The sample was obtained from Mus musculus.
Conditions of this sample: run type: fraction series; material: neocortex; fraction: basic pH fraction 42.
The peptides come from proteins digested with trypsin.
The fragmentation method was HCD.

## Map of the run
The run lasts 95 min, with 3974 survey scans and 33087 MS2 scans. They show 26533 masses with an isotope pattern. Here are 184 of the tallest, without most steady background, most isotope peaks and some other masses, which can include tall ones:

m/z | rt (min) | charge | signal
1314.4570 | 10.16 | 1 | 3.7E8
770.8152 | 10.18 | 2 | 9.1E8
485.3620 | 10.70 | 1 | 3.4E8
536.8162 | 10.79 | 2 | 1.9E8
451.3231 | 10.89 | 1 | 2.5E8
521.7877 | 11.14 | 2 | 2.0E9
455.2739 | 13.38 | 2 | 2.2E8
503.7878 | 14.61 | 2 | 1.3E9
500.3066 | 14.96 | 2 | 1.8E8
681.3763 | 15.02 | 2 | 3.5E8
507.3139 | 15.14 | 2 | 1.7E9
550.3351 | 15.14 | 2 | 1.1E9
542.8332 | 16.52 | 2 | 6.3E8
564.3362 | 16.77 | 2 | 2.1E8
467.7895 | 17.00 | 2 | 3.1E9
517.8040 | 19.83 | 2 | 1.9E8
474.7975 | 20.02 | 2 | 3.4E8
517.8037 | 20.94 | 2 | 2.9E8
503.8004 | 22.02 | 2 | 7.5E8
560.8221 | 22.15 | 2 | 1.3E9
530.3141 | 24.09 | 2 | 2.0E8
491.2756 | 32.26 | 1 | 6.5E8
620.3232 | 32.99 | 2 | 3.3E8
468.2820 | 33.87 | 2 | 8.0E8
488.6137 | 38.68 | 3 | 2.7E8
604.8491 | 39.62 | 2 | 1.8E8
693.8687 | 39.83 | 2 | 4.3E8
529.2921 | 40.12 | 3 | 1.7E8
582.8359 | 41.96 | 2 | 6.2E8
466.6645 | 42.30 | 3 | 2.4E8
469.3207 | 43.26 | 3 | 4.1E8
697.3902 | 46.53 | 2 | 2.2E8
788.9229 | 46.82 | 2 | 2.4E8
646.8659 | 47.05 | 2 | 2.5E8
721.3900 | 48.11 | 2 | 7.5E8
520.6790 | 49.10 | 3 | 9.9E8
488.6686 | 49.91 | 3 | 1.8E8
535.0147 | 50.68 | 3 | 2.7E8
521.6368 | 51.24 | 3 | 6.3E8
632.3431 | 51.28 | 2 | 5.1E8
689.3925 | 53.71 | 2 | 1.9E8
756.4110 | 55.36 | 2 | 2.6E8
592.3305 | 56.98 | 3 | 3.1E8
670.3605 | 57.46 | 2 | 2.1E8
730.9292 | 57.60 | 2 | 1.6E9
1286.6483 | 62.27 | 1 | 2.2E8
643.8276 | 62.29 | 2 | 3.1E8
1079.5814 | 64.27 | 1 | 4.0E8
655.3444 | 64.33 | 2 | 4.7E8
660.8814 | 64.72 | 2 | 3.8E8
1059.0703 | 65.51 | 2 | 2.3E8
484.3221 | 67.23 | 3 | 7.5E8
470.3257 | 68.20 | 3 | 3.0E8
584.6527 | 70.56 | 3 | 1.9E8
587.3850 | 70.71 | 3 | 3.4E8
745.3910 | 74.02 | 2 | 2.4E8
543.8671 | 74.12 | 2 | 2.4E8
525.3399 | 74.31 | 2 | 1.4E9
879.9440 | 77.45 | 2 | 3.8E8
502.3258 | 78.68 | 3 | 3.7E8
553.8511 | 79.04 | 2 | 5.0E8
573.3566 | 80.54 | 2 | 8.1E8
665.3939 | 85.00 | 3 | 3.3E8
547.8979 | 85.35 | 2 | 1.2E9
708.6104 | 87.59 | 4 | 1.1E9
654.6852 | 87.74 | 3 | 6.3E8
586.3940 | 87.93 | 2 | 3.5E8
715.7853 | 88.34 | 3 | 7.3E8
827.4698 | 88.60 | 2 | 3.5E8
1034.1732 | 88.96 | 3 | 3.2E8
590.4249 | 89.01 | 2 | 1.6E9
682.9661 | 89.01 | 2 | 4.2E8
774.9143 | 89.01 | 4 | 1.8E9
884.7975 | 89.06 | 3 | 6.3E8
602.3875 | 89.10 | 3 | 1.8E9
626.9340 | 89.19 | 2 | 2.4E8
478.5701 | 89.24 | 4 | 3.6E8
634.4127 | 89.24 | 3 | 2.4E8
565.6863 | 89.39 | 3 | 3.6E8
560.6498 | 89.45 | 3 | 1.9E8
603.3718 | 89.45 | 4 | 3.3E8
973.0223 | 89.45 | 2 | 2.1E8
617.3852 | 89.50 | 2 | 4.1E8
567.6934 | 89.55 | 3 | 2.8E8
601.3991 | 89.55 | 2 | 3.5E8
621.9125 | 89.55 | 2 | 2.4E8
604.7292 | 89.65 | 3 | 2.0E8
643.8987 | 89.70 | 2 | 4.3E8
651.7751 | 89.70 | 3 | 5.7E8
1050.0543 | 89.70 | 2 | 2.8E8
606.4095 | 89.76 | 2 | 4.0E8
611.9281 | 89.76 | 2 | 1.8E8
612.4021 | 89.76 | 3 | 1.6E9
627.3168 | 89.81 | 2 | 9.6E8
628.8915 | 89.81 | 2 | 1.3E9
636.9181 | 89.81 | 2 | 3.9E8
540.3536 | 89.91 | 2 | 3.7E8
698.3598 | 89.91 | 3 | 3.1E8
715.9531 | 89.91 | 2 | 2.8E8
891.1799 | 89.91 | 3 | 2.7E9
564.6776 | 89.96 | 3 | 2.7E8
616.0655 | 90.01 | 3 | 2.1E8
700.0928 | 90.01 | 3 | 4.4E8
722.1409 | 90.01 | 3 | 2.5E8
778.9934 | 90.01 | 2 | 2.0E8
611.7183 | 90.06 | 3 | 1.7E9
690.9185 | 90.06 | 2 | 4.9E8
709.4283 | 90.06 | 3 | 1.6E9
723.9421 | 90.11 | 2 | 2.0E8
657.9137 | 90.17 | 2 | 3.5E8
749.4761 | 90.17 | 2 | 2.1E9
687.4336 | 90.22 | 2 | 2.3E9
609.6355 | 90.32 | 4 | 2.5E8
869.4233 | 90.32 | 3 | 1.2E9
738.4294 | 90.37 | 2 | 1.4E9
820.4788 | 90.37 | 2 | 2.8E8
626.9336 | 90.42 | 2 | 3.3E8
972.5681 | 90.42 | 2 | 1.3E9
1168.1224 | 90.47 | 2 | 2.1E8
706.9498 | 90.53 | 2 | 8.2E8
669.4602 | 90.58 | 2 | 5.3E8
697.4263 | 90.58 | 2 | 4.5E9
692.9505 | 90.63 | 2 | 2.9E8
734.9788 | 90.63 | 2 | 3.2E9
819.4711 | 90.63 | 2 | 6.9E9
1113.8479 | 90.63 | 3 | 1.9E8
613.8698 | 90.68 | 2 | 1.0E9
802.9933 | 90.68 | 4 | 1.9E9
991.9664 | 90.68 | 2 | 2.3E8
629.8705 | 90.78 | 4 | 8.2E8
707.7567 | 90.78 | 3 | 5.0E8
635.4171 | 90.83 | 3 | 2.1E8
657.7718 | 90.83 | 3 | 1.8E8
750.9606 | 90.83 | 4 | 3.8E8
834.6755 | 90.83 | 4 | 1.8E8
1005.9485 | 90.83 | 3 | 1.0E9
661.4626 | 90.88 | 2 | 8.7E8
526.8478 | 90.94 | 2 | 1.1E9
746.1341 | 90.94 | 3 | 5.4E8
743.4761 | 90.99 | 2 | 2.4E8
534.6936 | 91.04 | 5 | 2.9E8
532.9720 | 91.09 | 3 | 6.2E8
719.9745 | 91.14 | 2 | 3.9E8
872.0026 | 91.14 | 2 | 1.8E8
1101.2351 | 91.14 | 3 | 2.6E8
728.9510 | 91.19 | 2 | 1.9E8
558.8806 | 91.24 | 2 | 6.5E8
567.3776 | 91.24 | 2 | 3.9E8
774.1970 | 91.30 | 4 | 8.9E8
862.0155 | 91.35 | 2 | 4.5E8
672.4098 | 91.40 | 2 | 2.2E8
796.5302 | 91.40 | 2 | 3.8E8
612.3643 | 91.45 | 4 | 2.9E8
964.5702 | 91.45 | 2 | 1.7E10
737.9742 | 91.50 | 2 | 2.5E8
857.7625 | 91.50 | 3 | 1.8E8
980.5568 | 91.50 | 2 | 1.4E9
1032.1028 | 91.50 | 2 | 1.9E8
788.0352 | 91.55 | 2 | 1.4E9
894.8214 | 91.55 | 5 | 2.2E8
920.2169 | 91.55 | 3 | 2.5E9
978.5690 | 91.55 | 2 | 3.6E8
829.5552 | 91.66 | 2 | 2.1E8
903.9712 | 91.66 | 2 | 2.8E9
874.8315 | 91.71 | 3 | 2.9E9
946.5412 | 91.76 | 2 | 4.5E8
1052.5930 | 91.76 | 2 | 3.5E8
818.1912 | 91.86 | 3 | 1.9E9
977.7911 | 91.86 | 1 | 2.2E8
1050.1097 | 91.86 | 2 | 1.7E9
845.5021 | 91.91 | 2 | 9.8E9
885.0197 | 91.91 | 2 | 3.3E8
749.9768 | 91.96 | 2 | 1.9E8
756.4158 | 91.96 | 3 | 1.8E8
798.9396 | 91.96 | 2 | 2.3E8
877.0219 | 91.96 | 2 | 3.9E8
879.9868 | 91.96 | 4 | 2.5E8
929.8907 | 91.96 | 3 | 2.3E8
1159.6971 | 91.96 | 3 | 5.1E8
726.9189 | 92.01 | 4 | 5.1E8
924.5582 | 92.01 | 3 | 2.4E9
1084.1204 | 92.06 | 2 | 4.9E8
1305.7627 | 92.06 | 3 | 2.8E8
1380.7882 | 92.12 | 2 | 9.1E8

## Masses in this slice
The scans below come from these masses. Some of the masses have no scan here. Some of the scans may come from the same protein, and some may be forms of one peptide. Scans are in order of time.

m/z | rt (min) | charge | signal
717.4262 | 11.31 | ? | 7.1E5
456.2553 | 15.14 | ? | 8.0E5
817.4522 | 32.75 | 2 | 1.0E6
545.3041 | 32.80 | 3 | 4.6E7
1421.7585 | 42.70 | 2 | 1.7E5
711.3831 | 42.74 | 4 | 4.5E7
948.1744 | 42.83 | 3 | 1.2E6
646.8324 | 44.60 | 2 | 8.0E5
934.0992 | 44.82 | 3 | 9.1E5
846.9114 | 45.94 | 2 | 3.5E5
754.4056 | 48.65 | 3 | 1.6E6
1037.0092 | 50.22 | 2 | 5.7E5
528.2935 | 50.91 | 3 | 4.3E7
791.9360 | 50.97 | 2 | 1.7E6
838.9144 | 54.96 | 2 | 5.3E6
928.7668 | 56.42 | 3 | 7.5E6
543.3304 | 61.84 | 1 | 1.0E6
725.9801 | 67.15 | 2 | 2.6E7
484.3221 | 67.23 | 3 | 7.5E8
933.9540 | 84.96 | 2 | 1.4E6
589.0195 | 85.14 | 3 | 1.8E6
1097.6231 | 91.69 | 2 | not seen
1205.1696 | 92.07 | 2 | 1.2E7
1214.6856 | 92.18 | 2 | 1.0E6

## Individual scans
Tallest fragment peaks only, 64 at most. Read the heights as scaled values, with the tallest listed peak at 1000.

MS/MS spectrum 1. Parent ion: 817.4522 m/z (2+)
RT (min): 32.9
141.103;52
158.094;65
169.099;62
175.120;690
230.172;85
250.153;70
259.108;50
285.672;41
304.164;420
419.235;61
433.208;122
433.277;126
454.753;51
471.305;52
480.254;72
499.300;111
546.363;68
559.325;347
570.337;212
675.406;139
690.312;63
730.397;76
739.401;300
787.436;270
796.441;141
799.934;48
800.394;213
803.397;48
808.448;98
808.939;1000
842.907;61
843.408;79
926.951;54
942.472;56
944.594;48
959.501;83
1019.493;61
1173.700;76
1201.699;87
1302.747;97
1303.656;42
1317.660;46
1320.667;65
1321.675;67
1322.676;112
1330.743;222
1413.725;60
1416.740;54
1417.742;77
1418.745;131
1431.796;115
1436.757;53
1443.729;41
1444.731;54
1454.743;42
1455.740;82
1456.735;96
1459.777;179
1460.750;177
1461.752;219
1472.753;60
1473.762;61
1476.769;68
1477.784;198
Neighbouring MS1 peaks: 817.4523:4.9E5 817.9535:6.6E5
Explained peaks: y1 +R 175.120, y2 +E 304.164, y3 +E 433.208, y5 +QE 690.312, y7 +LR 959.501, y7^2+ 480.254, b1 +[TMTpro]-Q 433.277, b2 +L 546.363, b3 +E 675.406, b5 +LR 944.594, b7 +QE 1201.699, b8 +E 1330.743, b9 +E 1459.777, b9^2+ 730.397, y1-NH3 158.094, y7-NH3 942.472, a7 1173.700, a8 1302.747, a9 1431.796, precursor-H2O^2+ 808.448, precursor-NH3^2+ 808.939
Likeliest peptide: [TMTpro]-QLELRQEEER
Posterior probability: 0.99
From: Non-POU domain-containing octamer-binding protein (Nono, Q99K48)

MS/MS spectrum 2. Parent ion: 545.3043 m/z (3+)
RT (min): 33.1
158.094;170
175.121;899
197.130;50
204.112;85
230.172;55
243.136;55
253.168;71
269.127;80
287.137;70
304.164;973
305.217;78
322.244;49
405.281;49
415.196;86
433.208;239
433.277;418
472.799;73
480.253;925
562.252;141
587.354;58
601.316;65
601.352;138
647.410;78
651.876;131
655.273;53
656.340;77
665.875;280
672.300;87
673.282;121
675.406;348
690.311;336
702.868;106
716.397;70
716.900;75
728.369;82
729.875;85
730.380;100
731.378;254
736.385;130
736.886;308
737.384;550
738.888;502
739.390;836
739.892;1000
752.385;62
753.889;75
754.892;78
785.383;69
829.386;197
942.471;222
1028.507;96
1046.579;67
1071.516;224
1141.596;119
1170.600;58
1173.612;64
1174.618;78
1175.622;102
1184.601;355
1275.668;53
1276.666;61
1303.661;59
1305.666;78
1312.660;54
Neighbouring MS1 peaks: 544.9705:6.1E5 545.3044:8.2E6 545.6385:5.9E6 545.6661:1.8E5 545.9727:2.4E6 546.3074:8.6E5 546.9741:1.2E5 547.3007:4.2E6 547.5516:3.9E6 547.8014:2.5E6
The same neutral mass as scan 1, in a different charge state and at about the same time. The peaks in common include scan 1's b1, b3, y1, y2, y3, y5 and y7^2+.
Explained peaks: y1 +R 175.121, y2 +E 304.164, y3 +E 433.208, y4 +E 562.252, y5 +Q 690.311, y7^2+ +LR 480.253, y9^2+ +LE 601.316, b1 +[TMTpro]-Q 433.277, b3 +LE 675.406, b5^2+ +LR 472.799, b7^2+ +QE 601.352, b8^2+ +E 665.875, y1-NH3 158.094, y2-NH3 287.137, y3-H2O 415.196, y5-H2O 672.300, y5-NH3 673.282, y6-NH3 829.386, y7-NH3 942.471, y8-NH3 1071.516, y9-NH3 1184.601, a1 405.281, a3 647.410, internal LE 243.136, intact tag 305.217
Likeliest peptide: [TMTpro]-QLELRQEEER
Posterior probability: 0.99
From: Non-POU domain-containing octamer-binding protein (Nono, Q99K48)

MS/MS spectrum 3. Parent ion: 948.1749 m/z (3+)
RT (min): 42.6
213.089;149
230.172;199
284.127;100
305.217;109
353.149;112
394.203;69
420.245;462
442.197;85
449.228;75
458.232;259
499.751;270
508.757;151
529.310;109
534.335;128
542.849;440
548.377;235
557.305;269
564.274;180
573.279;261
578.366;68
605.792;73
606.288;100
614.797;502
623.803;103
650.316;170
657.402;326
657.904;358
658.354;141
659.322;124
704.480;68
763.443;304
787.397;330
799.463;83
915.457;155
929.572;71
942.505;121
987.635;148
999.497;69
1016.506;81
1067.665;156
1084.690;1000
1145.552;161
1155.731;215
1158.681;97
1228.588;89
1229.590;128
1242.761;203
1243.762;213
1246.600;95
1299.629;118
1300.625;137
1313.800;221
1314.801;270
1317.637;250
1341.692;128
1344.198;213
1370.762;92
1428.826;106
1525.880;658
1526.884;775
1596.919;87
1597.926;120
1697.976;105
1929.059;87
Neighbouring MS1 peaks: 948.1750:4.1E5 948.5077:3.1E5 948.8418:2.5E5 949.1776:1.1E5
Explained peaks: y2 +PK[TMTpro] 548.377, y3 +R 704.480, y6 +PSV 987.635, y7 +P 1084.690, y7^2+ 542.849, y8 +A 1155.731, y8^2+ 578.366, y9 +S 1242.761, y10 +A 1313.800, y10^2+ 657.402, y11 +D 1428.826, y12 +P 1525.880, y12^2+ 763.443, y13 +A 1596.919, y14 +T 1697.976, b1 +[TMTpro]-D 420.245, b2 +H 557.305, b3 +T 658.354, b4 +E 787.397, b4^2+ 394.203, b5 +Q 915.457, b5^2+ 458.232, b6 +T 1016.506, b6^2+ 508.757, b7 +E 1145.552, b7^2+ 573.279, b8 +T 1246.600, b8^2+ 623.803, b9 +A 1317.637, b9^2+ 659.322, y7-NH3 1067.665, y7-NH3^2+ 534.335, b5-H2O^2+ 449.228, b6-H2O^2+ 499.751, b7-H2O^2+ 564.274, b8-H2O 1228.588, b8-H2O^2+ 614.797, b9-H2O 1299.629, b9-H2O^2+ 650.316, a2 529.310, precursor-NH3^3+ 942.505, internal PD 213.089, internal APD 284.127, internal PDASA 442.197, intact tag 305.217, y10^2+ M+1 657.904, b8-H2O M+1 1229.590, y9 M+1 1243.762, b9-H2O M+1 1300.625, y10 M+1 1314.801, y12 M+1 1526.884, y13 M+1 1597.926
Likeliest peptide: [TMTpro]-DHTEQTETAPDASAPPSVRPK[TMTpro]
Posterior probability: 0.99
From: (E3-independent) E2 ubiquitin-conjugating enzyme UBE2O (Ube2o, Q6ZPJ3)

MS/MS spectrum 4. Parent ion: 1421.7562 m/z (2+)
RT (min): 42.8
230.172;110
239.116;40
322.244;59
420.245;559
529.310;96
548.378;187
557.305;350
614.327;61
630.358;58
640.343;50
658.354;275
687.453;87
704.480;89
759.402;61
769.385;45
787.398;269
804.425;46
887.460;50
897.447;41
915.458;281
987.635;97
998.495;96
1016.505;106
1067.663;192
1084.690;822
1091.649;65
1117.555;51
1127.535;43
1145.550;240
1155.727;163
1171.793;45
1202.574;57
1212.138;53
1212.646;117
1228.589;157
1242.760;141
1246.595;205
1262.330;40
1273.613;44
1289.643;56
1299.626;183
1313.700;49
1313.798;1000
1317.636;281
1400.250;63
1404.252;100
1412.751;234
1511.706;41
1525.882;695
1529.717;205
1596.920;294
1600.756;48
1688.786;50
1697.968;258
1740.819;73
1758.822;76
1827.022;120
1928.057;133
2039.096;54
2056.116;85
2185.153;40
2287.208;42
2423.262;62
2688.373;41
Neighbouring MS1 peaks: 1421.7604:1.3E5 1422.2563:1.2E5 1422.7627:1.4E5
The same neutral mass as scan 3, in a different charge state and at about the same time. The peaks in common include that scan's y6, y7, y8, y9, y10, y12, y13 and y14.
Explained peaks: y2 +PK[TMTpro] 548.378, y3 +R 704.480, y6 +PSV 987.635, y7 +P 1084.690, y8 +A 1155.727, y9 +S 1242.760, y10 +A 1313.798, y12 +PD 1525.882, y13 +A 1596.920, y14 +T 1697.968, y15 +E 1827.022, y16 +T 1928.057, y17 +Q 2056.116, y18 +E 2185.153, y20 +HT 2423.262, y20^2+ 1212.138, b1 +[TMTpro]-D 420.245, b2 +H 557.305, b3 +T 658.354, b4 +E 787.398, b5 +Q 915.458, b6 +T 1016.505, b7 +E 1145.550, b8 +T 1246.595, b9 +A 1317.636, b11 +PD 1529.717, b12 +A 1600.756, b14 +SA 1758.822, y3-NH3 687.453, y7-NH3 1067.663, y17-NH3 2039.096, b3-H2O 640.343, b4-H2O 769.385, b5-H2O 897.447, b6-H2O 998.495, b7-H2O 1127.535, b8-H2O 1228.589, b9-H2O 1299.626, b11-H2O 1511.706, b14-H2O 1740.819, a2 529.310, a3 630.358, a4 759.402, a5 887.460, a7 1117.555, a9 1289.643, precursor-H2O^2+ 1412.751, internal HT 239.116, y20^2+ M+1 1212.646
Likeliest peptide: [TMTpro]-DHTEQTETAPDASAPPSVRPK[TMTpro]
Posterior probability: 0.99
From: (E3-independent) E2 ubiquitin-conjugating enzyme UBE2O (Ube2o, Q6ZPJ3)

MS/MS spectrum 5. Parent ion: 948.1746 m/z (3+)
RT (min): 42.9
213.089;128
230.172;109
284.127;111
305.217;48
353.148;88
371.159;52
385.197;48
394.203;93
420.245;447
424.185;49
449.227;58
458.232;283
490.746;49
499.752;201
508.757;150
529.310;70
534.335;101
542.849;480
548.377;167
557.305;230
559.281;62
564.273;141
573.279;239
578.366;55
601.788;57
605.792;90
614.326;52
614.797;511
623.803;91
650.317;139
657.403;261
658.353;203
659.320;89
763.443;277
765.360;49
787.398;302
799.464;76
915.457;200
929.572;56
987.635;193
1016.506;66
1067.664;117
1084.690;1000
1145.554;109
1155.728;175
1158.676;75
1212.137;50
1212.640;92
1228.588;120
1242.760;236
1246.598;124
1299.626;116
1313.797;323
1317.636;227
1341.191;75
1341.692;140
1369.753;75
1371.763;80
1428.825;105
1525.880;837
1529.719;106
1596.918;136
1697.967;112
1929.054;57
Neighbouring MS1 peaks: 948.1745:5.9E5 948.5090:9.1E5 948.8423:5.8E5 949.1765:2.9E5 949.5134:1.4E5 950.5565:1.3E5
The same precursor as scan 3 and at about the same time. Recurring here: that scan's y9, y10, y10^2+, y11, y12, y12^2+, y13 and y14.
Explained peaks: y2 +PK[TMTpro] 548.377, y6 987.635, y7 +P 1084.690, y7^2+ 542.849, y8 +A 1155.728, y8^2+ 578.366, y9 +S 1242.760, y10 +A 1313.797, y10^2+ 657.403, y11 +D 1428.825, y12 +P 1525.880, y12^2+ 763.443, y13 +A 1596.918, y14 +T 1697.967, y20^2+ 1212.137, b1 +[TMTpro]-D 420.245, b2 +H 557.305, b3 +T 658.353, b4 +E 787.398, b4^2+ 394.203, b5 +Q 915.457, b5^2+ 458.232, b6 +T 1016.506, b6^2+ 508.757, b7 +E 1145.554, b7^2+ 573.279, b8 +T 1246.598, b8^2+ 623.803, b9 +A 1317.636, b9^2+ 659.320, b11 +PD 1529.719, b11^2+ 765.360, y7-NH3 1067.664, y7-NH3^2+ 534.335, b4-H2O^2+ 385.197, b5-H2O^2+ 449.227, b6-H2O^2+ 499.752, b7-H2O^2+ 564.273, b8-H2O 1228.588, b8-H2O^2+ 614.797, b9-H2O 1299.626, b9-H2O^2+ 650.317, a2 529.310, internal PD 213.089, internal APD 284.127, internal PDAS 371.159, intact tag 305.217, y20^2+ M+1 1212.640
Likeliest peptide: [TMTpro]-DHTEQTETAPDASAPPSVRPK[TMTpro]
Posterior probability: 0.99
From: (E3-independent) E2 ubiquitin-conjugating enzyme UBE2O (Ube2o, Q6ZPJ3)

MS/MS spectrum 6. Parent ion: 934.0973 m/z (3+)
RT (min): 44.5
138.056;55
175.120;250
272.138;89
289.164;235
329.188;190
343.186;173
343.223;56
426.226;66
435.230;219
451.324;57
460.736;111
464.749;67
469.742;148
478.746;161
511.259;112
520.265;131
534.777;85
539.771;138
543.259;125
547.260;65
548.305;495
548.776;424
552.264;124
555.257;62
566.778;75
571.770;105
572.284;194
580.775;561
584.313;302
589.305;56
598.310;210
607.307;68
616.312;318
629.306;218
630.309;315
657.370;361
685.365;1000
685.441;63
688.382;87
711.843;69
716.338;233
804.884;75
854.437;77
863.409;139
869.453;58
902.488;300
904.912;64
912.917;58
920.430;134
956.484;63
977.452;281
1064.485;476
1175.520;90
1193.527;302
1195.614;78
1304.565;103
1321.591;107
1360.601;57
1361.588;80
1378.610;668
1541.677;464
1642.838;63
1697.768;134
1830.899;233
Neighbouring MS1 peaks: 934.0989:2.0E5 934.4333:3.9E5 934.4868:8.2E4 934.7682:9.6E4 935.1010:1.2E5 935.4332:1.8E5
Explained peaks: y1 +R 175.120, y2 +N 289.164, y5 +PGE 572.284, y6 +G 629.306, y7 +S 716.338, y8 +F 863.409, y9 +G 920.430, y10 +G 977.452, y11 +S 1064.485, y12 +E 1193.527, y13 +Q 1321.591, y14 +G 1378.610, y15 +Y 1541.677, y17 +GV 1697.768, b2 +[TMTpro]-QD 548.305, b3 +H 685.365, b3^2+ 343.186, b5 +PS 869.453, b5^2+ 435.230, b6 +S 956.484, b6^2+ 478.746, b7^2+ +M[Oxidation] 552.264, b8^2+ +G 580.775, b9^2+ +V 630.309, b10^2+ +Y 711.843, y2-NH3 272.138, y5-NH3 555.257, y12-H2O 1175.520, y13-NH3 1304.565, y14-H2O 1360.601, y14-NH3 1361.588, b5-H2O^2+ 426.226, b6-H2O^2+ 469.742, b7-H2O^2+ 543.259, b8-H2O^2+ 571.770, b9-CH4SO 1195.614, a3 657.370
Likeliest peptide: [TMTpro]-QDHPSSM[Oxidation]GVYGQESGGFSGPGENR
Posterior probability: 0.99
From: RNA-binding protein EWS (Ewsr1, Q61545)

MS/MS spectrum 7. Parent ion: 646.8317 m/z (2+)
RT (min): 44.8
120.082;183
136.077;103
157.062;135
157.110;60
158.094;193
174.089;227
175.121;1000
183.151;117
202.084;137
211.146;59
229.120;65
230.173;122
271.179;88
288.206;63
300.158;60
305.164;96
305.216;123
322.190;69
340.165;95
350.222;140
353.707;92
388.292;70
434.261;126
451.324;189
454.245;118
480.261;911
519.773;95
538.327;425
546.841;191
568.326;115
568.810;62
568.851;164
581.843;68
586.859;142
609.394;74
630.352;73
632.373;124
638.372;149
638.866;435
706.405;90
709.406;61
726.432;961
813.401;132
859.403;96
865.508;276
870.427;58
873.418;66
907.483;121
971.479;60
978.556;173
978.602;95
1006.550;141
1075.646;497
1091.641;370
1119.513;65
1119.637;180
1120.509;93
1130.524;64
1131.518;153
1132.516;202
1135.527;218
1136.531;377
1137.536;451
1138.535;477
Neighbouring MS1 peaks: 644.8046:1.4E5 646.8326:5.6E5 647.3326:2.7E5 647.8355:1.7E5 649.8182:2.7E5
Explained peaks: y1 +R 175.121, y2 +F 322.190, y4 +GT 480.261, y7 +YTD 859.403, b1 +[TMTpro]-E 434.261, b4 +YTD 813.401, b5 +G 870.427, b6 +T 971.479, y1-H2O 157.110, y1-NH3 158.094, y2-NH3 305.164, imm. F 120.082, imm. Y 136.077, intact tag 305.216
Likeliest peptide: [TMTpro]-EYTDGTFR
Posterior probability: 0.99
From: Hephaestin (Heph, Q9Z0Z4)

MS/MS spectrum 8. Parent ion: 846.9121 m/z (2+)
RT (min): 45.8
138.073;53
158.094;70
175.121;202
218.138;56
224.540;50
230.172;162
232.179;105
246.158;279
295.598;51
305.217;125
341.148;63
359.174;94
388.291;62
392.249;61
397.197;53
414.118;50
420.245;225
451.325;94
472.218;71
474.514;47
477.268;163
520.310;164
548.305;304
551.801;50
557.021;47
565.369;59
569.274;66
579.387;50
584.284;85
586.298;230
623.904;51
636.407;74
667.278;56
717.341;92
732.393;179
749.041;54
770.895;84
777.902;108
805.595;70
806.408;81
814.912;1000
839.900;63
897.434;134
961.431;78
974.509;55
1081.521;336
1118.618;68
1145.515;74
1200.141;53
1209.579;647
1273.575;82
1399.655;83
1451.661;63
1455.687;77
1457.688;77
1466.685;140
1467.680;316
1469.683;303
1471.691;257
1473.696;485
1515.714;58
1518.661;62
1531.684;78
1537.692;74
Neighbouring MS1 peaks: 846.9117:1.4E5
Explained peaks: y1 +R 175.121, y2 +A 246.158, y5 +PNE 586.298, y6 +M 717.341, y6^2+ 359.174, y8 +PM[Oxidation] 961.431, y10 +PS 1145.515, y12 +GA 1273.575, b1 +[TMTpro]-D 420.245, b2 +G 477.268, b3 +A 548.305, b5 +PS 732.393, y1-NH3 158.094, y4-NH3 472.218, y5-NH3 569.274, y8-CH4SO 897.434, y10-CH4SO 1081.521, y12-CH4SO 1209.579, a1 392.249, a3 520.310, precursor-CH4SO^2+ 814.912, internal PNE 341.148, intact tag 305.217
Likeliest peptide: [TMTpro]-DGAPSPM[Oxidation]MPNEAR
Posterior probability: 0.95
Alternatives: [TMTpro]-DGAPSPMM[Oxidation]PNEAR, probability 0.05
These differ only in where the modification sits.
From: DNA-directed RNA polymerase II subunit RPB2 (Polr2b, Q8CFI7)

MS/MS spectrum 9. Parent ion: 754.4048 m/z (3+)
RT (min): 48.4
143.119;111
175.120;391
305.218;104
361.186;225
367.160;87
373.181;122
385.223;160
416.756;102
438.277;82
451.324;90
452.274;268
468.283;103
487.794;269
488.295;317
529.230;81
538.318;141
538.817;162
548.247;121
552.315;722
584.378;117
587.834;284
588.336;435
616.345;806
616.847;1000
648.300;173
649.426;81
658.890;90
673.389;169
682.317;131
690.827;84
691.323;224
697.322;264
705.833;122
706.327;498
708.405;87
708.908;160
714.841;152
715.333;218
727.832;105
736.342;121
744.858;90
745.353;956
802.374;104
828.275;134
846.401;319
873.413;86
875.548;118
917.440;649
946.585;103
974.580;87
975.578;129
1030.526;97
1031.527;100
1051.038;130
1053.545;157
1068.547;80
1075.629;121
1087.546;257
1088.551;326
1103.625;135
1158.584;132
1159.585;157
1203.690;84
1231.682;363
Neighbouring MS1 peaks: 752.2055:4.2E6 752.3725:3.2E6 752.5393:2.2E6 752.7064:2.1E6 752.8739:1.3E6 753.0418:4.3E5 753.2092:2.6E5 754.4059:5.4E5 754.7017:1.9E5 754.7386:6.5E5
Explained peaks: y1 +R 175.120, y3 +GE 361.186, y6 +GTE 648.300, y7 +P 745.353, y7^2+ 373.181, y8 +T 846.401, y9 +A 917.440, y10 +I 1030.526, y11 +G 1087.546, y12 +A 1158.584, b6^2+ 416.756, b7^2+ +A 452.274, b8 +A 974.580, b8^2+ 487.794, b9 +E 1103.625, b9^2+ 552.315, b10^2+ +A 587.834, b11 +G 1231.682, b11^2+ 616.345, b13^2+ +IA 708.405, a8 946.585, a9 1075.629, a11 1203.690, intact tag 305.218, b8^2+ M+1 488.295, b11^2+ M+1 616.847, y10 M+1 1031.527, y11 M+1 1088.551, y12 M+1 1159.585
Likeliest peptide: [TMTpro]-RAAAASAAEAGIATPGTEGER
Posterior probability: 0.99
From: Isoform Rpn10B of 26S proteasome non-ATPase regulatory subunit 4 (Psmd4, O35226-2) (or a close relative)

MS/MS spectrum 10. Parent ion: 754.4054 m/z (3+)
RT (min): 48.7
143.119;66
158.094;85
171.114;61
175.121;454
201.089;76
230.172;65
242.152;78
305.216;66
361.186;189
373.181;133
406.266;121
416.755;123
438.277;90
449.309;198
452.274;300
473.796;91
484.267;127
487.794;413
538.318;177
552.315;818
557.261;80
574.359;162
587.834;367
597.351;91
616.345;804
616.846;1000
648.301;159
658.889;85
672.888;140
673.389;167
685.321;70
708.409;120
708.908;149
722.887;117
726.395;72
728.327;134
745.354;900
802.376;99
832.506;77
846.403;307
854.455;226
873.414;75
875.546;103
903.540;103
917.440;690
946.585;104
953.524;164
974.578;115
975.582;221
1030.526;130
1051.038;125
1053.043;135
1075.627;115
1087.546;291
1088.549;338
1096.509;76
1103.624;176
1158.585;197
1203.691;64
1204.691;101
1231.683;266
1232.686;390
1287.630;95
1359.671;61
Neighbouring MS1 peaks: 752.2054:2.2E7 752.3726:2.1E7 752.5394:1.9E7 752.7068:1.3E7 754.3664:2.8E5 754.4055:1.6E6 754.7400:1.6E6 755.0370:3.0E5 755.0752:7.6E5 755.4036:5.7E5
Same precursor as scan 9 and at about the same time. Recurring here: that scan's y6, y7, y7^2+, y8, y9, y10, y11 and y12.
Explained peaks: y1 +R 175.121, y3 +GE 361.186, y6 +GTE 648.301, y7 +P 745.354, y7^2+ 373.181, y8 +T 846.403, y9 +A 917.440, y10 +I 1030.526, y11 +G 1087.546, y12 +A 1158.585, y13 +E 1287.630, b6 832.506, b6^2+ 416.755, b7 +A 903.540, b7^2+ 452.274, b8 +A 974.578, b8^2+ 487.794, b9 +E 1103.624, b9^2+ 552.315, b10^2+ +A 587.834, b11 +G 1231.683, b11^2+ 616.345, b12^2+ +I 672.888, b13^2+ +A 708.409, y1-NH3 158.094, y7-NH3 728.327, a7 875.546, a8 946.585, a9 1075.627, a11 1203.691, internal GI-CO 143.119, internal GI 171.114, internal AE 201.089, internal AGI 242.152, intact tag 305.216, b11^2+ M+1 616.846, b12^2+ M+1 673.389, b13^2+ M+1 708.908, y11 M+1 1088.549, b11 M+1 1232.686
Likeliest peptide: [TMTpro]-RAAAASAAEAGIATPGTEGER
Posterior probability: 0.99
From: Isoform Rpn10B of 26S proteasome non-ATPase regulatory subunit 4 (Psmd4, O35226-2) (or a close relative)

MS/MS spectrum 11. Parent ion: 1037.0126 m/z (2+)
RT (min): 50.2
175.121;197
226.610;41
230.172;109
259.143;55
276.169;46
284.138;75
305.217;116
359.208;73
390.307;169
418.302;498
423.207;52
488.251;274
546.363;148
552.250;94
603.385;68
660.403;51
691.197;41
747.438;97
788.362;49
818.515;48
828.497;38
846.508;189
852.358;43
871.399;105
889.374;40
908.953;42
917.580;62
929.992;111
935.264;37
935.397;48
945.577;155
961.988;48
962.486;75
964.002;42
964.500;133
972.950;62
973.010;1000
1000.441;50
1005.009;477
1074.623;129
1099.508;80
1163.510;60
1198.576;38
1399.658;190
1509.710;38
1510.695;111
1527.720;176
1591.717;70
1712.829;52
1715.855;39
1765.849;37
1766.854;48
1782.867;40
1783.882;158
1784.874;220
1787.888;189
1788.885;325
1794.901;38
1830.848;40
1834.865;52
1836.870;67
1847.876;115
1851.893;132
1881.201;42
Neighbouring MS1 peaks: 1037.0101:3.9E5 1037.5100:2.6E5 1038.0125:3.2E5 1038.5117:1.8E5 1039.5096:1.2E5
Explained peaks: y1 +R 175.121, y2 +T 276.169, y3 +M[Oxidation] 423.207, y4 +E 552.250, y7 +QGD 852.358, b1 +[TMTpro]-I 418.302, b2 +Q 546.363, b3 +G 603.385, b4 +G 660.403, b5 +S 747.438, b6 +V 846.508, b7 +V 945.577, b8 +E 1074.623, y2-NH3 259.143, y3-CH4SO 359.208, y4-CH4SO 488.251, y7-CH4SO 788.362, y8-CH4SO 935.397, y10-CH4SO 1163.510, y15-CH4SO 1591.717, b6-H2O 828.497, a1 390.307, a6 818.515, a7 917.580, precursor-CH4SO^2+ 1005.009, intact tag 305.217
Likeliest peptide: [TMTpro]-IQGGSVVEM[Oxidation]QGDEM[Oxidation]TR
Posterior probability: 0.99
From: Isocitrate dehydrogenase [NADP] cytoplasmic (Idh1, O88844)

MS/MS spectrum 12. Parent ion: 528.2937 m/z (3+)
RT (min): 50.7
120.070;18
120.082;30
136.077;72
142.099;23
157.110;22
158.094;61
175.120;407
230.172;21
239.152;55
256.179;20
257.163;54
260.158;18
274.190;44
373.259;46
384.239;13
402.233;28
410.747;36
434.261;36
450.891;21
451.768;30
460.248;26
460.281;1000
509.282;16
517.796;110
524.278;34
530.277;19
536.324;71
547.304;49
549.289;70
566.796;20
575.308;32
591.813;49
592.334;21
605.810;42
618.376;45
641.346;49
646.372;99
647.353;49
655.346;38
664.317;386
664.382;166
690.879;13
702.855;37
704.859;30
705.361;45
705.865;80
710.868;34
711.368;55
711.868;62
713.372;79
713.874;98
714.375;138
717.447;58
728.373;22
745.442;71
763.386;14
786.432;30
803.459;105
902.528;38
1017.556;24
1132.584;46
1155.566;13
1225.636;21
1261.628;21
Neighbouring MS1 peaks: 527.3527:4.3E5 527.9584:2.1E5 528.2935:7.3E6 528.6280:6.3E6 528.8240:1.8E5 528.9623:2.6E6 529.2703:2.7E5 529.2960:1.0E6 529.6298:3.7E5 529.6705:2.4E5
Explained peaks: y1 +R 175.120, y2 +V 274.190, y3 +V 373.259, y4 +Y 536.324, y5 +Q 664.382, y6^2+ +R 410.747, y7^2+ +V 460.281, y8^2+ +D 517.796, y9^2+ +D 575.308, b1 +[TMTpro]-E 434.261, b2 +D 549.289, b3 +D 664.317, b4 +V 763.386, b5^2+ +R 460.248, b6^2+ +Q 524.278, b7^2+ +Y 605.810, b8^2+ +V 655.346, y1-H2O 157.110, y1-NH3 158.094, y2-H2O 256.179, y2-NH3 257.163, y5-NH3 647.353, y6-NH3 803.459, y6-NH3^2+ 402.233, y7-NH3 902.528, y7-NH3^2+ 451.768, y8-NH3 1017.556, y8-NH3^2+ 509.282, y9-NH3 1132.584, y9-NH3^2+ 566.796, internal VRQ 384.239, internal VRQY 547.304, imm. Y 136.077
Likeliest peptide: [TMTpro]-EDDVRQYVVR
Posterior probability: 0.99
From: Small ribosomal subunit protein eS6 (Rps6, P62754)

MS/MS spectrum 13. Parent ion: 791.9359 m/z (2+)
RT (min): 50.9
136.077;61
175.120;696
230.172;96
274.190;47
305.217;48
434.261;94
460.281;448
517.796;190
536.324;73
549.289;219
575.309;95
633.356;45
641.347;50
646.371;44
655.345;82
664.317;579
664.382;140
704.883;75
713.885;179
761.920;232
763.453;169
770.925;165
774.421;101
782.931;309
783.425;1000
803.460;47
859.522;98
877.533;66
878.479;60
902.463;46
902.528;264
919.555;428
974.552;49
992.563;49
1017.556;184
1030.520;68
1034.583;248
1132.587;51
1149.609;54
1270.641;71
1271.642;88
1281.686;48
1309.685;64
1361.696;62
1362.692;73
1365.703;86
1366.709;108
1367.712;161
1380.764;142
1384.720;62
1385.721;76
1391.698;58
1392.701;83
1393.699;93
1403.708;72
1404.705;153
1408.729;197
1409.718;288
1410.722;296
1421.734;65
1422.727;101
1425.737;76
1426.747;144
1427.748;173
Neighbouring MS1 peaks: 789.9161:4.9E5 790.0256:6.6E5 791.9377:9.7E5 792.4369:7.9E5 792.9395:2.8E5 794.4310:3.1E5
The same neutral mass as scan 12, in a different charge state and at about the same time. Recurring here: scan 12's b8^2+, y1, y2, y4, y5, y7^2+, y8^2+ and y9^2+.
Explained peaks: y1 +R 175.120, y2 +V 274.190, y4 +YV 536.324, y5 +Q 664.382, y7 +VR 919.555, y7^2+ 460.281, y8 +D 1034.583, y8^2+ 517.796, y9 +D 1149.609, y9^2+ 575.309, b1 +[TMTpro]-E 434.261, b2 +D 549.289, b3 +D 664.317, b8 1309.685, b8^2+ 655.345, b9^2+ +V 704.883, y6-NH3 803.460, y7-NH3 902.528, y8-NH3 1017.556, y9-NH3 1132.587, b5-NH3 902.463, b6-NH3 1030.520, a8 1281.686, precursor-H2O^2+ 782.931, precursor-NH3^2+ 783.425, imm. Y 136.077, intact tag 305.217
Likeliest peptide: [TMTpro]-EDDVRQYVVR
Posterior probability: 0.99
From: Small ribosomal subunit protein eS6 (Rps6, P62754)

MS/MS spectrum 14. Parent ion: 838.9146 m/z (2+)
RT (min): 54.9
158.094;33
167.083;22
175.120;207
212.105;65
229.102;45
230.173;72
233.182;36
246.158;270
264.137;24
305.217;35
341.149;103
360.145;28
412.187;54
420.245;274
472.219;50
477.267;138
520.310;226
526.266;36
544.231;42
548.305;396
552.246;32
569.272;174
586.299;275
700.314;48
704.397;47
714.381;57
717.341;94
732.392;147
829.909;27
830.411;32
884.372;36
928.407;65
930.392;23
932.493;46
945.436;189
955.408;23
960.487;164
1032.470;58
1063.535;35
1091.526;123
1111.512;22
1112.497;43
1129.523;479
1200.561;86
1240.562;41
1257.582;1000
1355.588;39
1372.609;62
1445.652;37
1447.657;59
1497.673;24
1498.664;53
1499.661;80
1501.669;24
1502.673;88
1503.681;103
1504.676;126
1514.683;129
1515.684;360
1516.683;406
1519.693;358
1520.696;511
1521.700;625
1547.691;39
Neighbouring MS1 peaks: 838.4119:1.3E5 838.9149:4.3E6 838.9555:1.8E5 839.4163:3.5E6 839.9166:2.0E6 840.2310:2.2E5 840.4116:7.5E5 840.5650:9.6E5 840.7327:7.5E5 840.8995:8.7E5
Compared with scan 8, the neutral mass is about 16.00 Da lighter. Recurring here: that scan's b1, b2, b3, b5, y1, y2, y5 and y6. Shifted by that mass: scan 8's y8 to 945.436, y10 to 1129.523, y12 to 1257.582.
Explained peaks: y1 +R 175.120, y2 +A 246.158, y5 +PNE 586.299, y6 +M 717.341, y8 +PM 945.436, y9 +S 1032.470, y10 +P 1129.523, y11 +A 1200.561, y12 +G 1257.582, b1 +[TMTpro]-D 420.245, b2 +G 477.267, b3 +A 548.305, b5 +PS 732.392, b7 +PM 960.487, b8 +M 1091.526, y1-NH3 158.094, y4-NH3 472.219, y5-NH3 569.272, y6-NH3 700.314, y8-NH3 928.407, y10-H2O 1111.512, y10-NH3 1112.497, y12-NH3 1240.562, b5-H2O 714.381, a3 520.310, a5 704.397, a7 932.493, a8 1063.535, precursor-H2O^2+ 829.909, internal PN 212.105, internal PM 229.102, internal PNE 341.149, internal PMM 360.145, internal PNEA 412.187, internal PSPMM 544.231, intact tag 305.217, precursor-H2O^2+ M+1 830.411
Likeliest peptide: [TMTpro]-DGAPSPMMPNEAR
Posterior probability: 0.99
From: DNA-directed RNA polymerase II subunit RPB2 (Polr2b, Q8CFI7)

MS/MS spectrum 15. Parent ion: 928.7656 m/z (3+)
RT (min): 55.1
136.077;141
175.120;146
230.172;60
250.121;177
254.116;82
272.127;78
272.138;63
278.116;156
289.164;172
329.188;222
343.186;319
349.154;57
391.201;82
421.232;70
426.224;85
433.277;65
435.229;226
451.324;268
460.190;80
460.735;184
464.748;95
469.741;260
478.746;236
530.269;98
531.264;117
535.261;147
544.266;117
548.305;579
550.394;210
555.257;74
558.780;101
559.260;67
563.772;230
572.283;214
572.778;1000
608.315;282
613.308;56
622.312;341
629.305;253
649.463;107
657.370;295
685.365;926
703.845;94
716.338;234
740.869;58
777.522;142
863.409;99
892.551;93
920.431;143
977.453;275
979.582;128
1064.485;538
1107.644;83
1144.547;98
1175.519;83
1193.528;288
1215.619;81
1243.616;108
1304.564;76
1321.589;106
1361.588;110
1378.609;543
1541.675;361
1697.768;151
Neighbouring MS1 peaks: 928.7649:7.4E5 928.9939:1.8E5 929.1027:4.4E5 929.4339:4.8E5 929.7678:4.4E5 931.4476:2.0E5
Against scan 6, the neutral mass is about 16.00 Da lighter. Shared peaks include scan 6's y9, y10, y11, y12, y13, y14, y15 and y17. Shifted by that mass, divided by the ion's charge: that scan's b7^2+ to 544.266, b8^2+ to 572.778, b9^2+ to 622.312, b10^2+ to 703.845.
Explained peaks: y1 +R 175.120, y2 +N 289.164, y5 +PGE 572.283, y6 +G 629.305, y7 +S 716.338, y8 +F 863.409, y9 +G 920.431, y10 +G 977.453, y11 +S 1064.485, y12 +E 1193.528, y13 +Q 1321.589, y14 +G 1378.609, y15 +Y 1541.675, y17 +GV 1697.768, b1 +[TMTpro]-Q 433.277, b2 +D 548.305, b3 +H 685.365, b3^2+ 343.186, b5^2+ +PS 435.229, b6^2+ +S 478.746, b7^2+ +M 544.266, b8 +G 1144.547, b8^2+ 572.778, b9 +V 1243.616, b9^2+ 622.312, b10^2+ +Y 703.845, y2-NH3 272.138, y5-NH3 555.257, y12-H2O 1175.519, y13-NH3 1304.564, y14-NH3 1361.588, b5-H2O^2+ 426.224, b6-H2O^2+ 469.741, b7-H2O^2+ 535.261, b8-H2O^2+ 563.772, b9-H2O^2+ 613.308, a3 657.370, a9 1215.619, internal PSS-H2O 254.116, internal PSS 272.127, internal YGQ 349.154, internal PSSMG 460.190, internal PSSMGV 559.260, imm. Y 136.077
Likeliest peptide: [TMTpro]-QDHPSSMGVYGQESGGFSGPGENR
Posterior probability: 0.99
From: RNA-binding protein EWS (Ewsr1, Q61545)

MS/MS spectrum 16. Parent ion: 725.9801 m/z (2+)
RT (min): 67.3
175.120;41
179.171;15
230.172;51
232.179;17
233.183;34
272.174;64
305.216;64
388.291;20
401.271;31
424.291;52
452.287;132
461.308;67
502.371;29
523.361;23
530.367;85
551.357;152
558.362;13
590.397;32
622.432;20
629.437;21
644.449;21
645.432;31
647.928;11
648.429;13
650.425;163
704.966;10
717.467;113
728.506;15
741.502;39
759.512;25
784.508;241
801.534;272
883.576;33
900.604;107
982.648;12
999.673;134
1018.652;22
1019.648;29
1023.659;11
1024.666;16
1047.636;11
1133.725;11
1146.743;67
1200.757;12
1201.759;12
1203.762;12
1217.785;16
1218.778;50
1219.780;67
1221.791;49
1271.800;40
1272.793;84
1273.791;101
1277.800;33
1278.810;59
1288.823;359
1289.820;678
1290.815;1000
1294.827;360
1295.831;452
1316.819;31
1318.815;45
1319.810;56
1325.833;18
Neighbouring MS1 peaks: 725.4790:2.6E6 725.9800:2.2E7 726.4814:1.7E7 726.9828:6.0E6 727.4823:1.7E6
Explained peaks: y1 +R 175.120, y2 +P 272.174, y4 +PK[TMTpro] 801.534, y4^2+ 401.271, y5 +V 900.604, y6 +V 999.673, b1 +[TMTpro]-F 452.287, b2 +V 551.357, b3 +V 650.425, b5^2+ +PK[TMTpro] 590.397, y4-NH3 784.508, y5-NH3 883.576, y6-NH3 982.648, a1 424.291, a2 523.361, a3 622.432, precursor-NH3^2+ 717.467, internal VPK[TMTpro] 629.437, internal VVPK[TMTpro] 728.506, intact tag 305.216
Likeliest peptide: [TMTpro]-FVVPK[TMTpro]PR
Posterior probability: 0.99
From: Solute carrier family 25 member 3 (Slc25a3, Q8VEM8)

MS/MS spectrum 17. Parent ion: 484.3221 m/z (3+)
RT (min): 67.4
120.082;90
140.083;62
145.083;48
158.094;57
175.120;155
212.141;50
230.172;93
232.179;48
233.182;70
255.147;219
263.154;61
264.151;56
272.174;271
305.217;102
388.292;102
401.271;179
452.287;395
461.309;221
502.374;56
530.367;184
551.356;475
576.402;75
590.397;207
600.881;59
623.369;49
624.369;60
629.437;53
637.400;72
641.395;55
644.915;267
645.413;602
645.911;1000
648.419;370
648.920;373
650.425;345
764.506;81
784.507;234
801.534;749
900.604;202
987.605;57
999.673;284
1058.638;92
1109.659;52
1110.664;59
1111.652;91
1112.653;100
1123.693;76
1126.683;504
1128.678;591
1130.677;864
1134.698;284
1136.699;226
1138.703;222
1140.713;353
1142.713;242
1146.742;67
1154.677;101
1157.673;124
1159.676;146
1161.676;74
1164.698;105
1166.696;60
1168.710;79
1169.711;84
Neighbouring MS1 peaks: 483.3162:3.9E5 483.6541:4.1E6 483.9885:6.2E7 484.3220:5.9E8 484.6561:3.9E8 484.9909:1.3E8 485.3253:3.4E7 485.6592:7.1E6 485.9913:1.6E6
The same neutral mass as scan 16, in a different charge state and at about the same time. Recurring here: that scan's b3, b5^2+, y1, y2, y4, y4^2+, y5 and y6.
Explained peaks: y1 +R 175.120, y2 +P 272.174, y4 +PK[TMTpro] 801.534, y4^2+ 401.271, y5 +V 900.604, y6 +V 999.673, b1 +[TMTpro]-F 452.287, b2 +V 551.356, b3 +V 650.425, b5^2+ +PK[TMTpro] 590.397, y1-NH3 158.094, y2-NH3 255.147, y4-NH3 784.507, internal VPK[TMTpro] 629.437, imm. F 120.082, intact tag 305.217
Likeliest peptide: [TMTpro]-FVVPK[TMTpro]PR
Posterior probability: 0.99
From: Solute carrier family 25 member 3 (Slc25a3, Q8VEM8)

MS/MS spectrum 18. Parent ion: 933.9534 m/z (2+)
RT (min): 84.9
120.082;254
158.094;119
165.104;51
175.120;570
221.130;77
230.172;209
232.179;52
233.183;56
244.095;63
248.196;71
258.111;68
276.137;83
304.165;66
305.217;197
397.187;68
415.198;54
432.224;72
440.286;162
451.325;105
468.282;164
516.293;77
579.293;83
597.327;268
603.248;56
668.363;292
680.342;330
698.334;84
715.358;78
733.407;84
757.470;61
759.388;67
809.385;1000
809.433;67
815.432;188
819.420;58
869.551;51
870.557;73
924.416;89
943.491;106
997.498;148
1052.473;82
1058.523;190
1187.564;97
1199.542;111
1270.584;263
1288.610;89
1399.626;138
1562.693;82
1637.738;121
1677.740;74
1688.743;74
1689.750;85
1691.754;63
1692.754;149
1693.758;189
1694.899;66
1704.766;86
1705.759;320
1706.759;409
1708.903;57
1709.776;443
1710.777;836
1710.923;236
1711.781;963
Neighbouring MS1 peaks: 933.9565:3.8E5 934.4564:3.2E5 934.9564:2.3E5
Explained peaks: y1 +R 175.120, y2 +E 304.165, y3 +Q 432.224, y4 +F 579.293, y5 +T 680.342, y6 +E 809.385, y7 +D 924.416, y8 +Q 1052.473, y9 +F 1199.542, y10 +A 1270.584, y11 +E 1399.626, b1 +[TMTpro]-Y 468.282, b2 +E 597.327, b3 +A 668.363, b4 +F 815.432, b5 +Q 943.491, b6 +D 1058.523, b7 +E 1187.564, b8 +T 1288.610, y1-NH3 158.094, y3-NH3 415.198, a1 440.286, internal QD 244.095, internal QE 258.111, internal FQ 276.137, imm. F 120.082, intact tag 305.217
Likeliest peptide: [TMTpro]-YEAFQDETFQER
Posterior probability: 0.99
From: Hephaestin (Heph, Q9Z0Z4)

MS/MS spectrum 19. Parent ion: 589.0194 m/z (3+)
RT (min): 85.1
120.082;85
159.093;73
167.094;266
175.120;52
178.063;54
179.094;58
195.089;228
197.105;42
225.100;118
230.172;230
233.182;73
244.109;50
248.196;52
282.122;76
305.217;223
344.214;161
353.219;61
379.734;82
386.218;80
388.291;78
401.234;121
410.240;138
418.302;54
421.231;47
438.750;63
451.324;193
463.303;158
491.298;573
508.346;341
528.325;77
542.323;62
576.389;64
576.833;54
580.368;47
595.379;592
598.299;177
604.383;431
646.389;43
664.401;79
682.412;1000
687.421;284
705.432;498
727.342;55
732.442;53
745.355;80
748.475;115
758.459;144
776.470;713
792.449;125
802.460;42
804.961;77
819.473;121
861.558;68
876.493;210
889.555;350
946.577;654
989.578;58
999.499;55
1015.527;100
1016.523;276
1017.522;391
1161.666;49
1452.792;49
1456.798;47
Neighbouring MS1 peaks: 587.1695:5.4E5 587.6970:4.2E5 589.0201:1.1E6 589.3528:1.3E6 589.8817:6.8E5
Explained peaks: y1 +K[TMTpro] 451.324, y2 +G 508.346, y3 +S 595.379, y4 +S 682.412, y5 +H 819.473, y5^2+ 410.240, y6 +G 876.493, y6^2+ 438.750, y7 +L 989.578, y9 +TA 1161.666, b1 +[TMTpro]-W 491.298, b2 +I 604.383, b3 +T 705.432, b4 +A 776.470, b5 +L 889.555, b6 +G 946.577, b7^2+ +H 542.323, y4-H2O 664.401, y5-H2O^2+ 401.234, b3-H2O 687.421, b4-H2O 758.459, b8-H2O^2+ 576.833, a1 463.303, a2 576.389, a4 748.475, a5 861.558, internal GH-CO 167.094, internal GH 195.089, internal HS-CO 197.105, internal HS 225.100, internal GHS 282.122, imm. W 159.093, intact tag 305.217
Likeliest peptide: [TMTpro]-WITALGHSSGK[TMTpro]
Posterior probability: 0.99
From: Rho guanine nucleotide exchange factor 26 (Arhgef26, D3YYY8)

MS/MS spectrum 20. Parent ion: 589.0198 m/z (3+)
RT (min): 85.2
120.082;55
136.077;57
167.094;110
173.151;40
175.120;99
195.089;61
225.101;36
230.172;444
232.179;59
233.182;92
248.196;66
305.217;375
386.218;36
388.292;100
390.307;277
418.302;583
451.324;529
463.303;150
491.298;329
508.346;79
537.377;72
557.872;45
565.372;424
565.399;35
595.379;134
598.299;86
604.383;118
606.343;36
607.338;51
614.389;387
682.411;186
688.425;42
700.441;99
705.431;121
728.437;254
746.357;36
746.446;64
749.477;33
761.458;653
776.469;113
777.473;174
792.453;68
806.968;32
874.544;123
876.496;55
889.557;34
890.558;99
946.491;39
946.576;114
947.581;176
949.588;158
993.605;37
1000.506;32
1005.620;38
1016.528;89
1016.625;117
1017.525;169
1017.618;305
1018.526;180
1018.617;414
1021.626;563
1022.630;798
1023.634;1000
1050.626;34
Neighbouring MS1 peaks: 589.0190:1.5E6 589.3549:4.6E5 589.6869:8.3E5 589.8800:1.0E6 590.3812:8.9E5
Same precursor as scan 19 and at about the same time. Recurring here: that scan's b4, b5, b6, y1, y2, y3, y4 and y6.
Explained peaks: y1 +K[TMTpro] 451.324, y2 +G 508.346, y3 +S 595.379, y4 +S 682.411, y6 +GH 876.496, b1 +[TMTpro]-W 491.298, b2 +I 604.383, b3 +T 705.431, b4 +A 776.469, b5 +L 889.557, b6 +G 946.576, a1 463.303, intact tag 305.217
Likeliest peptide: [TMTpro]-WITALGHSSGK[TMTpro]
Posterior probability: 0.99
From: Rho guanine nucleotide exchange factor 26 (Arhgef26, D3YYY8)

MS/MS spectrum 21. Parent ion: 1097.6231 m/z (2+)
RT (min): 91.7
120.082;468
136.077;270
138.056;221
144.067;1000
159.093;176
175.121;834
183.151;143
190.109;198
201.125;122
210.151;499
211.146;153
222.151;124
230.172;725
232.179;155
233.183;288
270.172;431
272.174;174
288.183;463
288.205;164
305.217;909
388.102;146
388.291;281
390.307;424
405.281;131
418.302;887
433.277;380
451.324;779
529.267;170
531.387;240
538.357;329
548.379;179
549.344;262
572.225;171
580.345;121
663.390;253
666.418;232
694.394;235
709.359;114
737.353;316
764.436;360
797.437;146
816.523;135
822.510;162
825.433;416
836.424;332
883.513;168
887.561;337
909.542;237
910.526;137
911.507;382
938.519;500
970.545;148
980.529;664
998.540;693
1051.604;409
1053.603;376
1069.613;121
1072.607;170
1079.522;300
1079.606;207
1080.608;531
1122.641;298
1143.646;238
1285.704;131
Explained peaks: y1 +K[TMTpro] 451.324, y2 +S 538.357, y3 +Q 666.418, y5 +GV 822.510, y6 +S 909.542, y7 +Y 1072.607, y8 +A 1143.646, b1 +[TMTpro]-Q 433.277, b2 +F 580.345, b4 +GG 694.394, b5 +M 825.433, b6 +L 938.519, b7 +L 1051.604, b8 +A 1122.641, b9 +Y 1285.704, a1 405.281, a5 797.437, a6 910.526, imm. F 120.082, imm. Y 136.077, intact tag 305.217
Likeliest peptide: [TMTpro]-QFGGMLLAYSGVQSK[TMTpro]
Posterior probability: 0.99
From: Calcium uptake protein 1, mitochondrial (Micu1, Q8VCX5)

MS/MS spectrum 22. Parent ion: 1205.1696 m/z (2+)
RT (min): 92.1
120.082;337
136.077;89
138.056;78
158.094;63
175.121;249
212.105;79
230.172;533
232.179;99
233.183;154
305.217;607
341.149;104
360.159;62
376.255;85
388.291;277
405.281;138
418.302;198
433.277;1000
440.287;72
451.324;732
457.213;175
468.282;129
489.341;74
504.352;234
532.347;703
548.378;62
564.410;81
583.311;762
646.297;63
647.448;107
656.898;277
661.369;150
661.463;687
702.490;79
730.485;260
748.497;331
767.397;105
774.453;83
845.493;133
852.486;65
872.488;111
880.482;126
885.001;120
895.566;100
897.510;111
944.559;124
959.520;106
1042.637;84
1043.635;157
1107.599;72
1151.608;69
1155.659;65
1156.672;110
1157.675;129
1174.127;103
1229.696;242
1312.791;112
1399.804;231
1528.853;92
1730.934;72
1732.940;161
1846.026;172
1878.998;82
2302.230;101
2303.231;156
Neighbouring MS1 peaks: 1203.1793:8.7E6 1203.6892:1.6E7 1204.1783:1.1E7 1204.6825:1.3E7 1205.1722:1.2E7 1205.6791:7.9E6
Explained peaks: y1 +K[TMTpro] 451.324, y2 +L 564.410, y3 +P 661.463, y4 +S 748.497, y5 +F 895.566, y6 +F 1042.637, y7 +N 1156.672, b1 +[TMTpro]-Q 433.277, b2 +V 532.347, b5 +PNE 872.488, b6 +S 959.520, y4-H2O 730.485, a1 405.281, a2 504.352, internal PN 212.105, internal PNE 341.149, imm. F 120.082, intact tag 305.217, y7 M+1 1157.675
Likeliest peptide: [TMTpro]-QVPNESFFNFFSPLK[TMTpro]
Posterior probability: 0.99
From: Nucleosome assembly protein 1-like 4 (Nap1l4, Q78ZA7)

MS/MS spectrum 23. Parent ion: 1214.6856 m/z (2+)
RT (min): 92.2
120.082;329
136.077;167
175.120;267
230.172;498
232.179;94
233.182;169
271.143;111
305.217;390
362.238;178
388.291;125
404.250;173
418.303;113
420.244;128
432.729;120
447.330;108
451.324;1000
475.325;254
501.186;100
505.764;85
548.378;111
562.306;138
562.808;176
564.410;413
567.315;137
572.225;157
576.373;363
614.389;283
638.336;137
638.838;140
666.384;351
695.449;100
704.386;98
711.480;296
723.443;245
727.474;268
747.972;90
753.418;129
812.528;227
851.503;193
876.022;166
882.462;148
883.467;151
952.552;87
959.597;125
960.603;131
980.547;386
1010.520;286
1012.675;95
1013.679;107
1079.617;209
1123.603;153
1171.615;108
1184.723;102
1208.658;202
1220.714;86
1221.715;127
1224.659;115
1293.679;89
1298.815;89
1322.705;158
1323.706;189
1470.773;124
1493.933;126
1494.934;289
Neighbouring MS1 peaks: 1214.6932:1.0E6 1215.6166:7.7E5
Explained peaks: y1 +K[TMTpro] 451.324, y2 +L 564.410, y3 +F 711.480, y4 +T 812.528, y5 +F 959.597, y7 +NF 1220.714, b1 +[TMTpro]-G 362.238, b2 +L 475.325, b3 +T 576.373, b4 +F 723.443, b5 +Q 851.503, b6 +E 980.547, b7 +V 1079.617, b8 +E 1208.658, b9 +N 1322.705, a2 447.330, a3 548.378, a4 695.449, a6 952.552, imm. F 120.082, intact tag 305.217, y5 M+1 960.603, y7 M+1 1221.715, b9 M+1 1323.706
Likeliest peptide: [TMTpro]-GLTFQEVENFFTFLK[TMTpro]
Posterior probability: 0.99
From: Calcium uptake protein 1, mitochondrial (Micu1, Q8VCX5)

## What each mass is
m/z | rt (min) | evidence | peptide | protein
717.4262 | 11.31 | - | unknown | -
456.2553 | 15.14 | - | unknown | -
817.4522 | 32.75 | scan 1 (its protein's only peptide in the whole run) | [TMTpro]-QLELRQEEER | Nono (rests on one peptide)
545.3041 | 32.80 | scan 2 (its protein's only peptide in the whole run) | [TMTpro]-QLELRQEEER | Nono (rests on one peptide)
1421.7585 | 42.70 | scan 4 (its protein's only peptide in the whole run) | [TMTpro]-DHTEQTETAPDASAPPSVRPK[TMTpro] | Ube2o (rests on one peptide)
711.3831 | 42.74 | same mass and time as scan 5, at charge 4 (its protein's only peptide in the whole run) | [TMTpro]-DHTEQTETAPDASAPPSVRPK[TMTpro] | Ube2o (rests on one peptide)
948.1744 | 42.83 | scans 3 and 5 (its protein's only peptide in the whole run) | [TMTpro]-DHTEQTETAPDASAPPSVRPK[TMTpro] | Ube2o (rests on one peptide)
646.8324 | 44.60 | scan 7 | [TMTpro]-EYTDGTFR | Heph
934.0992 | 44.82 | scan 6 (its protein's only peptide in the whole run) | [TMTpro]-QDHPSSM[Oxidation]GVYGQESGGFSGPGENR | Ewsr1 (rests on one peptide)
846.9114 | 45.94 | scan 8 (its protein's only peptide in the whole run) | [TMTpro]-DGAPSPM[Oxidation]MPNEAR (site uncertain) | Polr2b (rests on one peptide)
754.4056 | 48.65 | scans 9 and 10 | [TMTpro]-RAAAASAAEAGIATPGTEGER | Psmd4 (or a close relative)
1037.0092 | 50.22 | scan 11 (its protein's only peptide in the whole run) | [TMTpro]-IQGGSVVEM[Oxidation]QGDEM[Oxidation]TR | Idh1 (rests on one peptide)
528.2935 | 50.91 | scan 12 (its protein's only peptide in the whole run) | [TMTpro]-EDDVRQYVVR | Rps6 (rests on one peptide)
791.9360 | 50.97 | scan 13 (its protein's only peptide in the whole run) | [TMTpro]-EDDVRQYVVR | Rps6 (rests on one peptide)
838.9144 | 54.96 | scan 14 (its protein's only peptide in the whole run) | [TMTpro]-DGAPSPMMPNEAR | Polr2b (rests on one peptide)
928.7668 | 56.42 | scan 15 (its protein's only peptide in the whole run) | [TMTpro]-QDHPSSMGVYGQESGGFSGPGENR | Ewsr1 (rests on one peptide)
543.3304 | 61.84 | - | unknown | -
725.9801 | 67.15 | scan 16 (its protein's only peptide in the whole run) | [TMTpro]-FVVPK[TMTpro]PR | Slc25a3 (rests on one peptide)
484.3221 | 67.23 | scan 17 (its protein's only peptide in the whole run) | [TMTpro]-FVVPK[TMTpro]PR | Slc25a3 (rests on one peptide)
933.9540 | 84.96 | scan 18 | [TMTpro]-YEAFQDETFQER | Heph
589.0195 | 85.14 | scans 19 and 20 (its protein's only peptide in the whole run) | [TMTpro]-WITALGHSSGK[TMTpro] | Arhgef26 (rests on one peptide)
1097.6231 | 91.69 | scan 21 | [TMTpro]-QFGGMLLAYSGVQSK[TMTpro] | Micu1
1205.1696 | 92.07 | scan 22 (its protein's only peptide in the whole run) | [TMTpro]-QVPNESFFNFFSPLK[TMTpro] | Nap1l4 (rests on one peptide)
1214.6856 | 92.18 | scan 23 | [TMTpro]-GLTFQEVENFFTFLK[TMTpro] | Micu1

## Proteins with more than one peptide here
- Scans 7 and 18: 2 peptides of Hephaestin (Heph, Q9Z0Z4). These scans cover residues 433-444 and 787-794 of its 1157 residues.
- Scans 21 and 23: 2 peptides of Calcium uptake protein 1, mitochondrial (Micu1, Q8VCX5). These scans cover residues 328-342 and 360-374 of its 477 residues.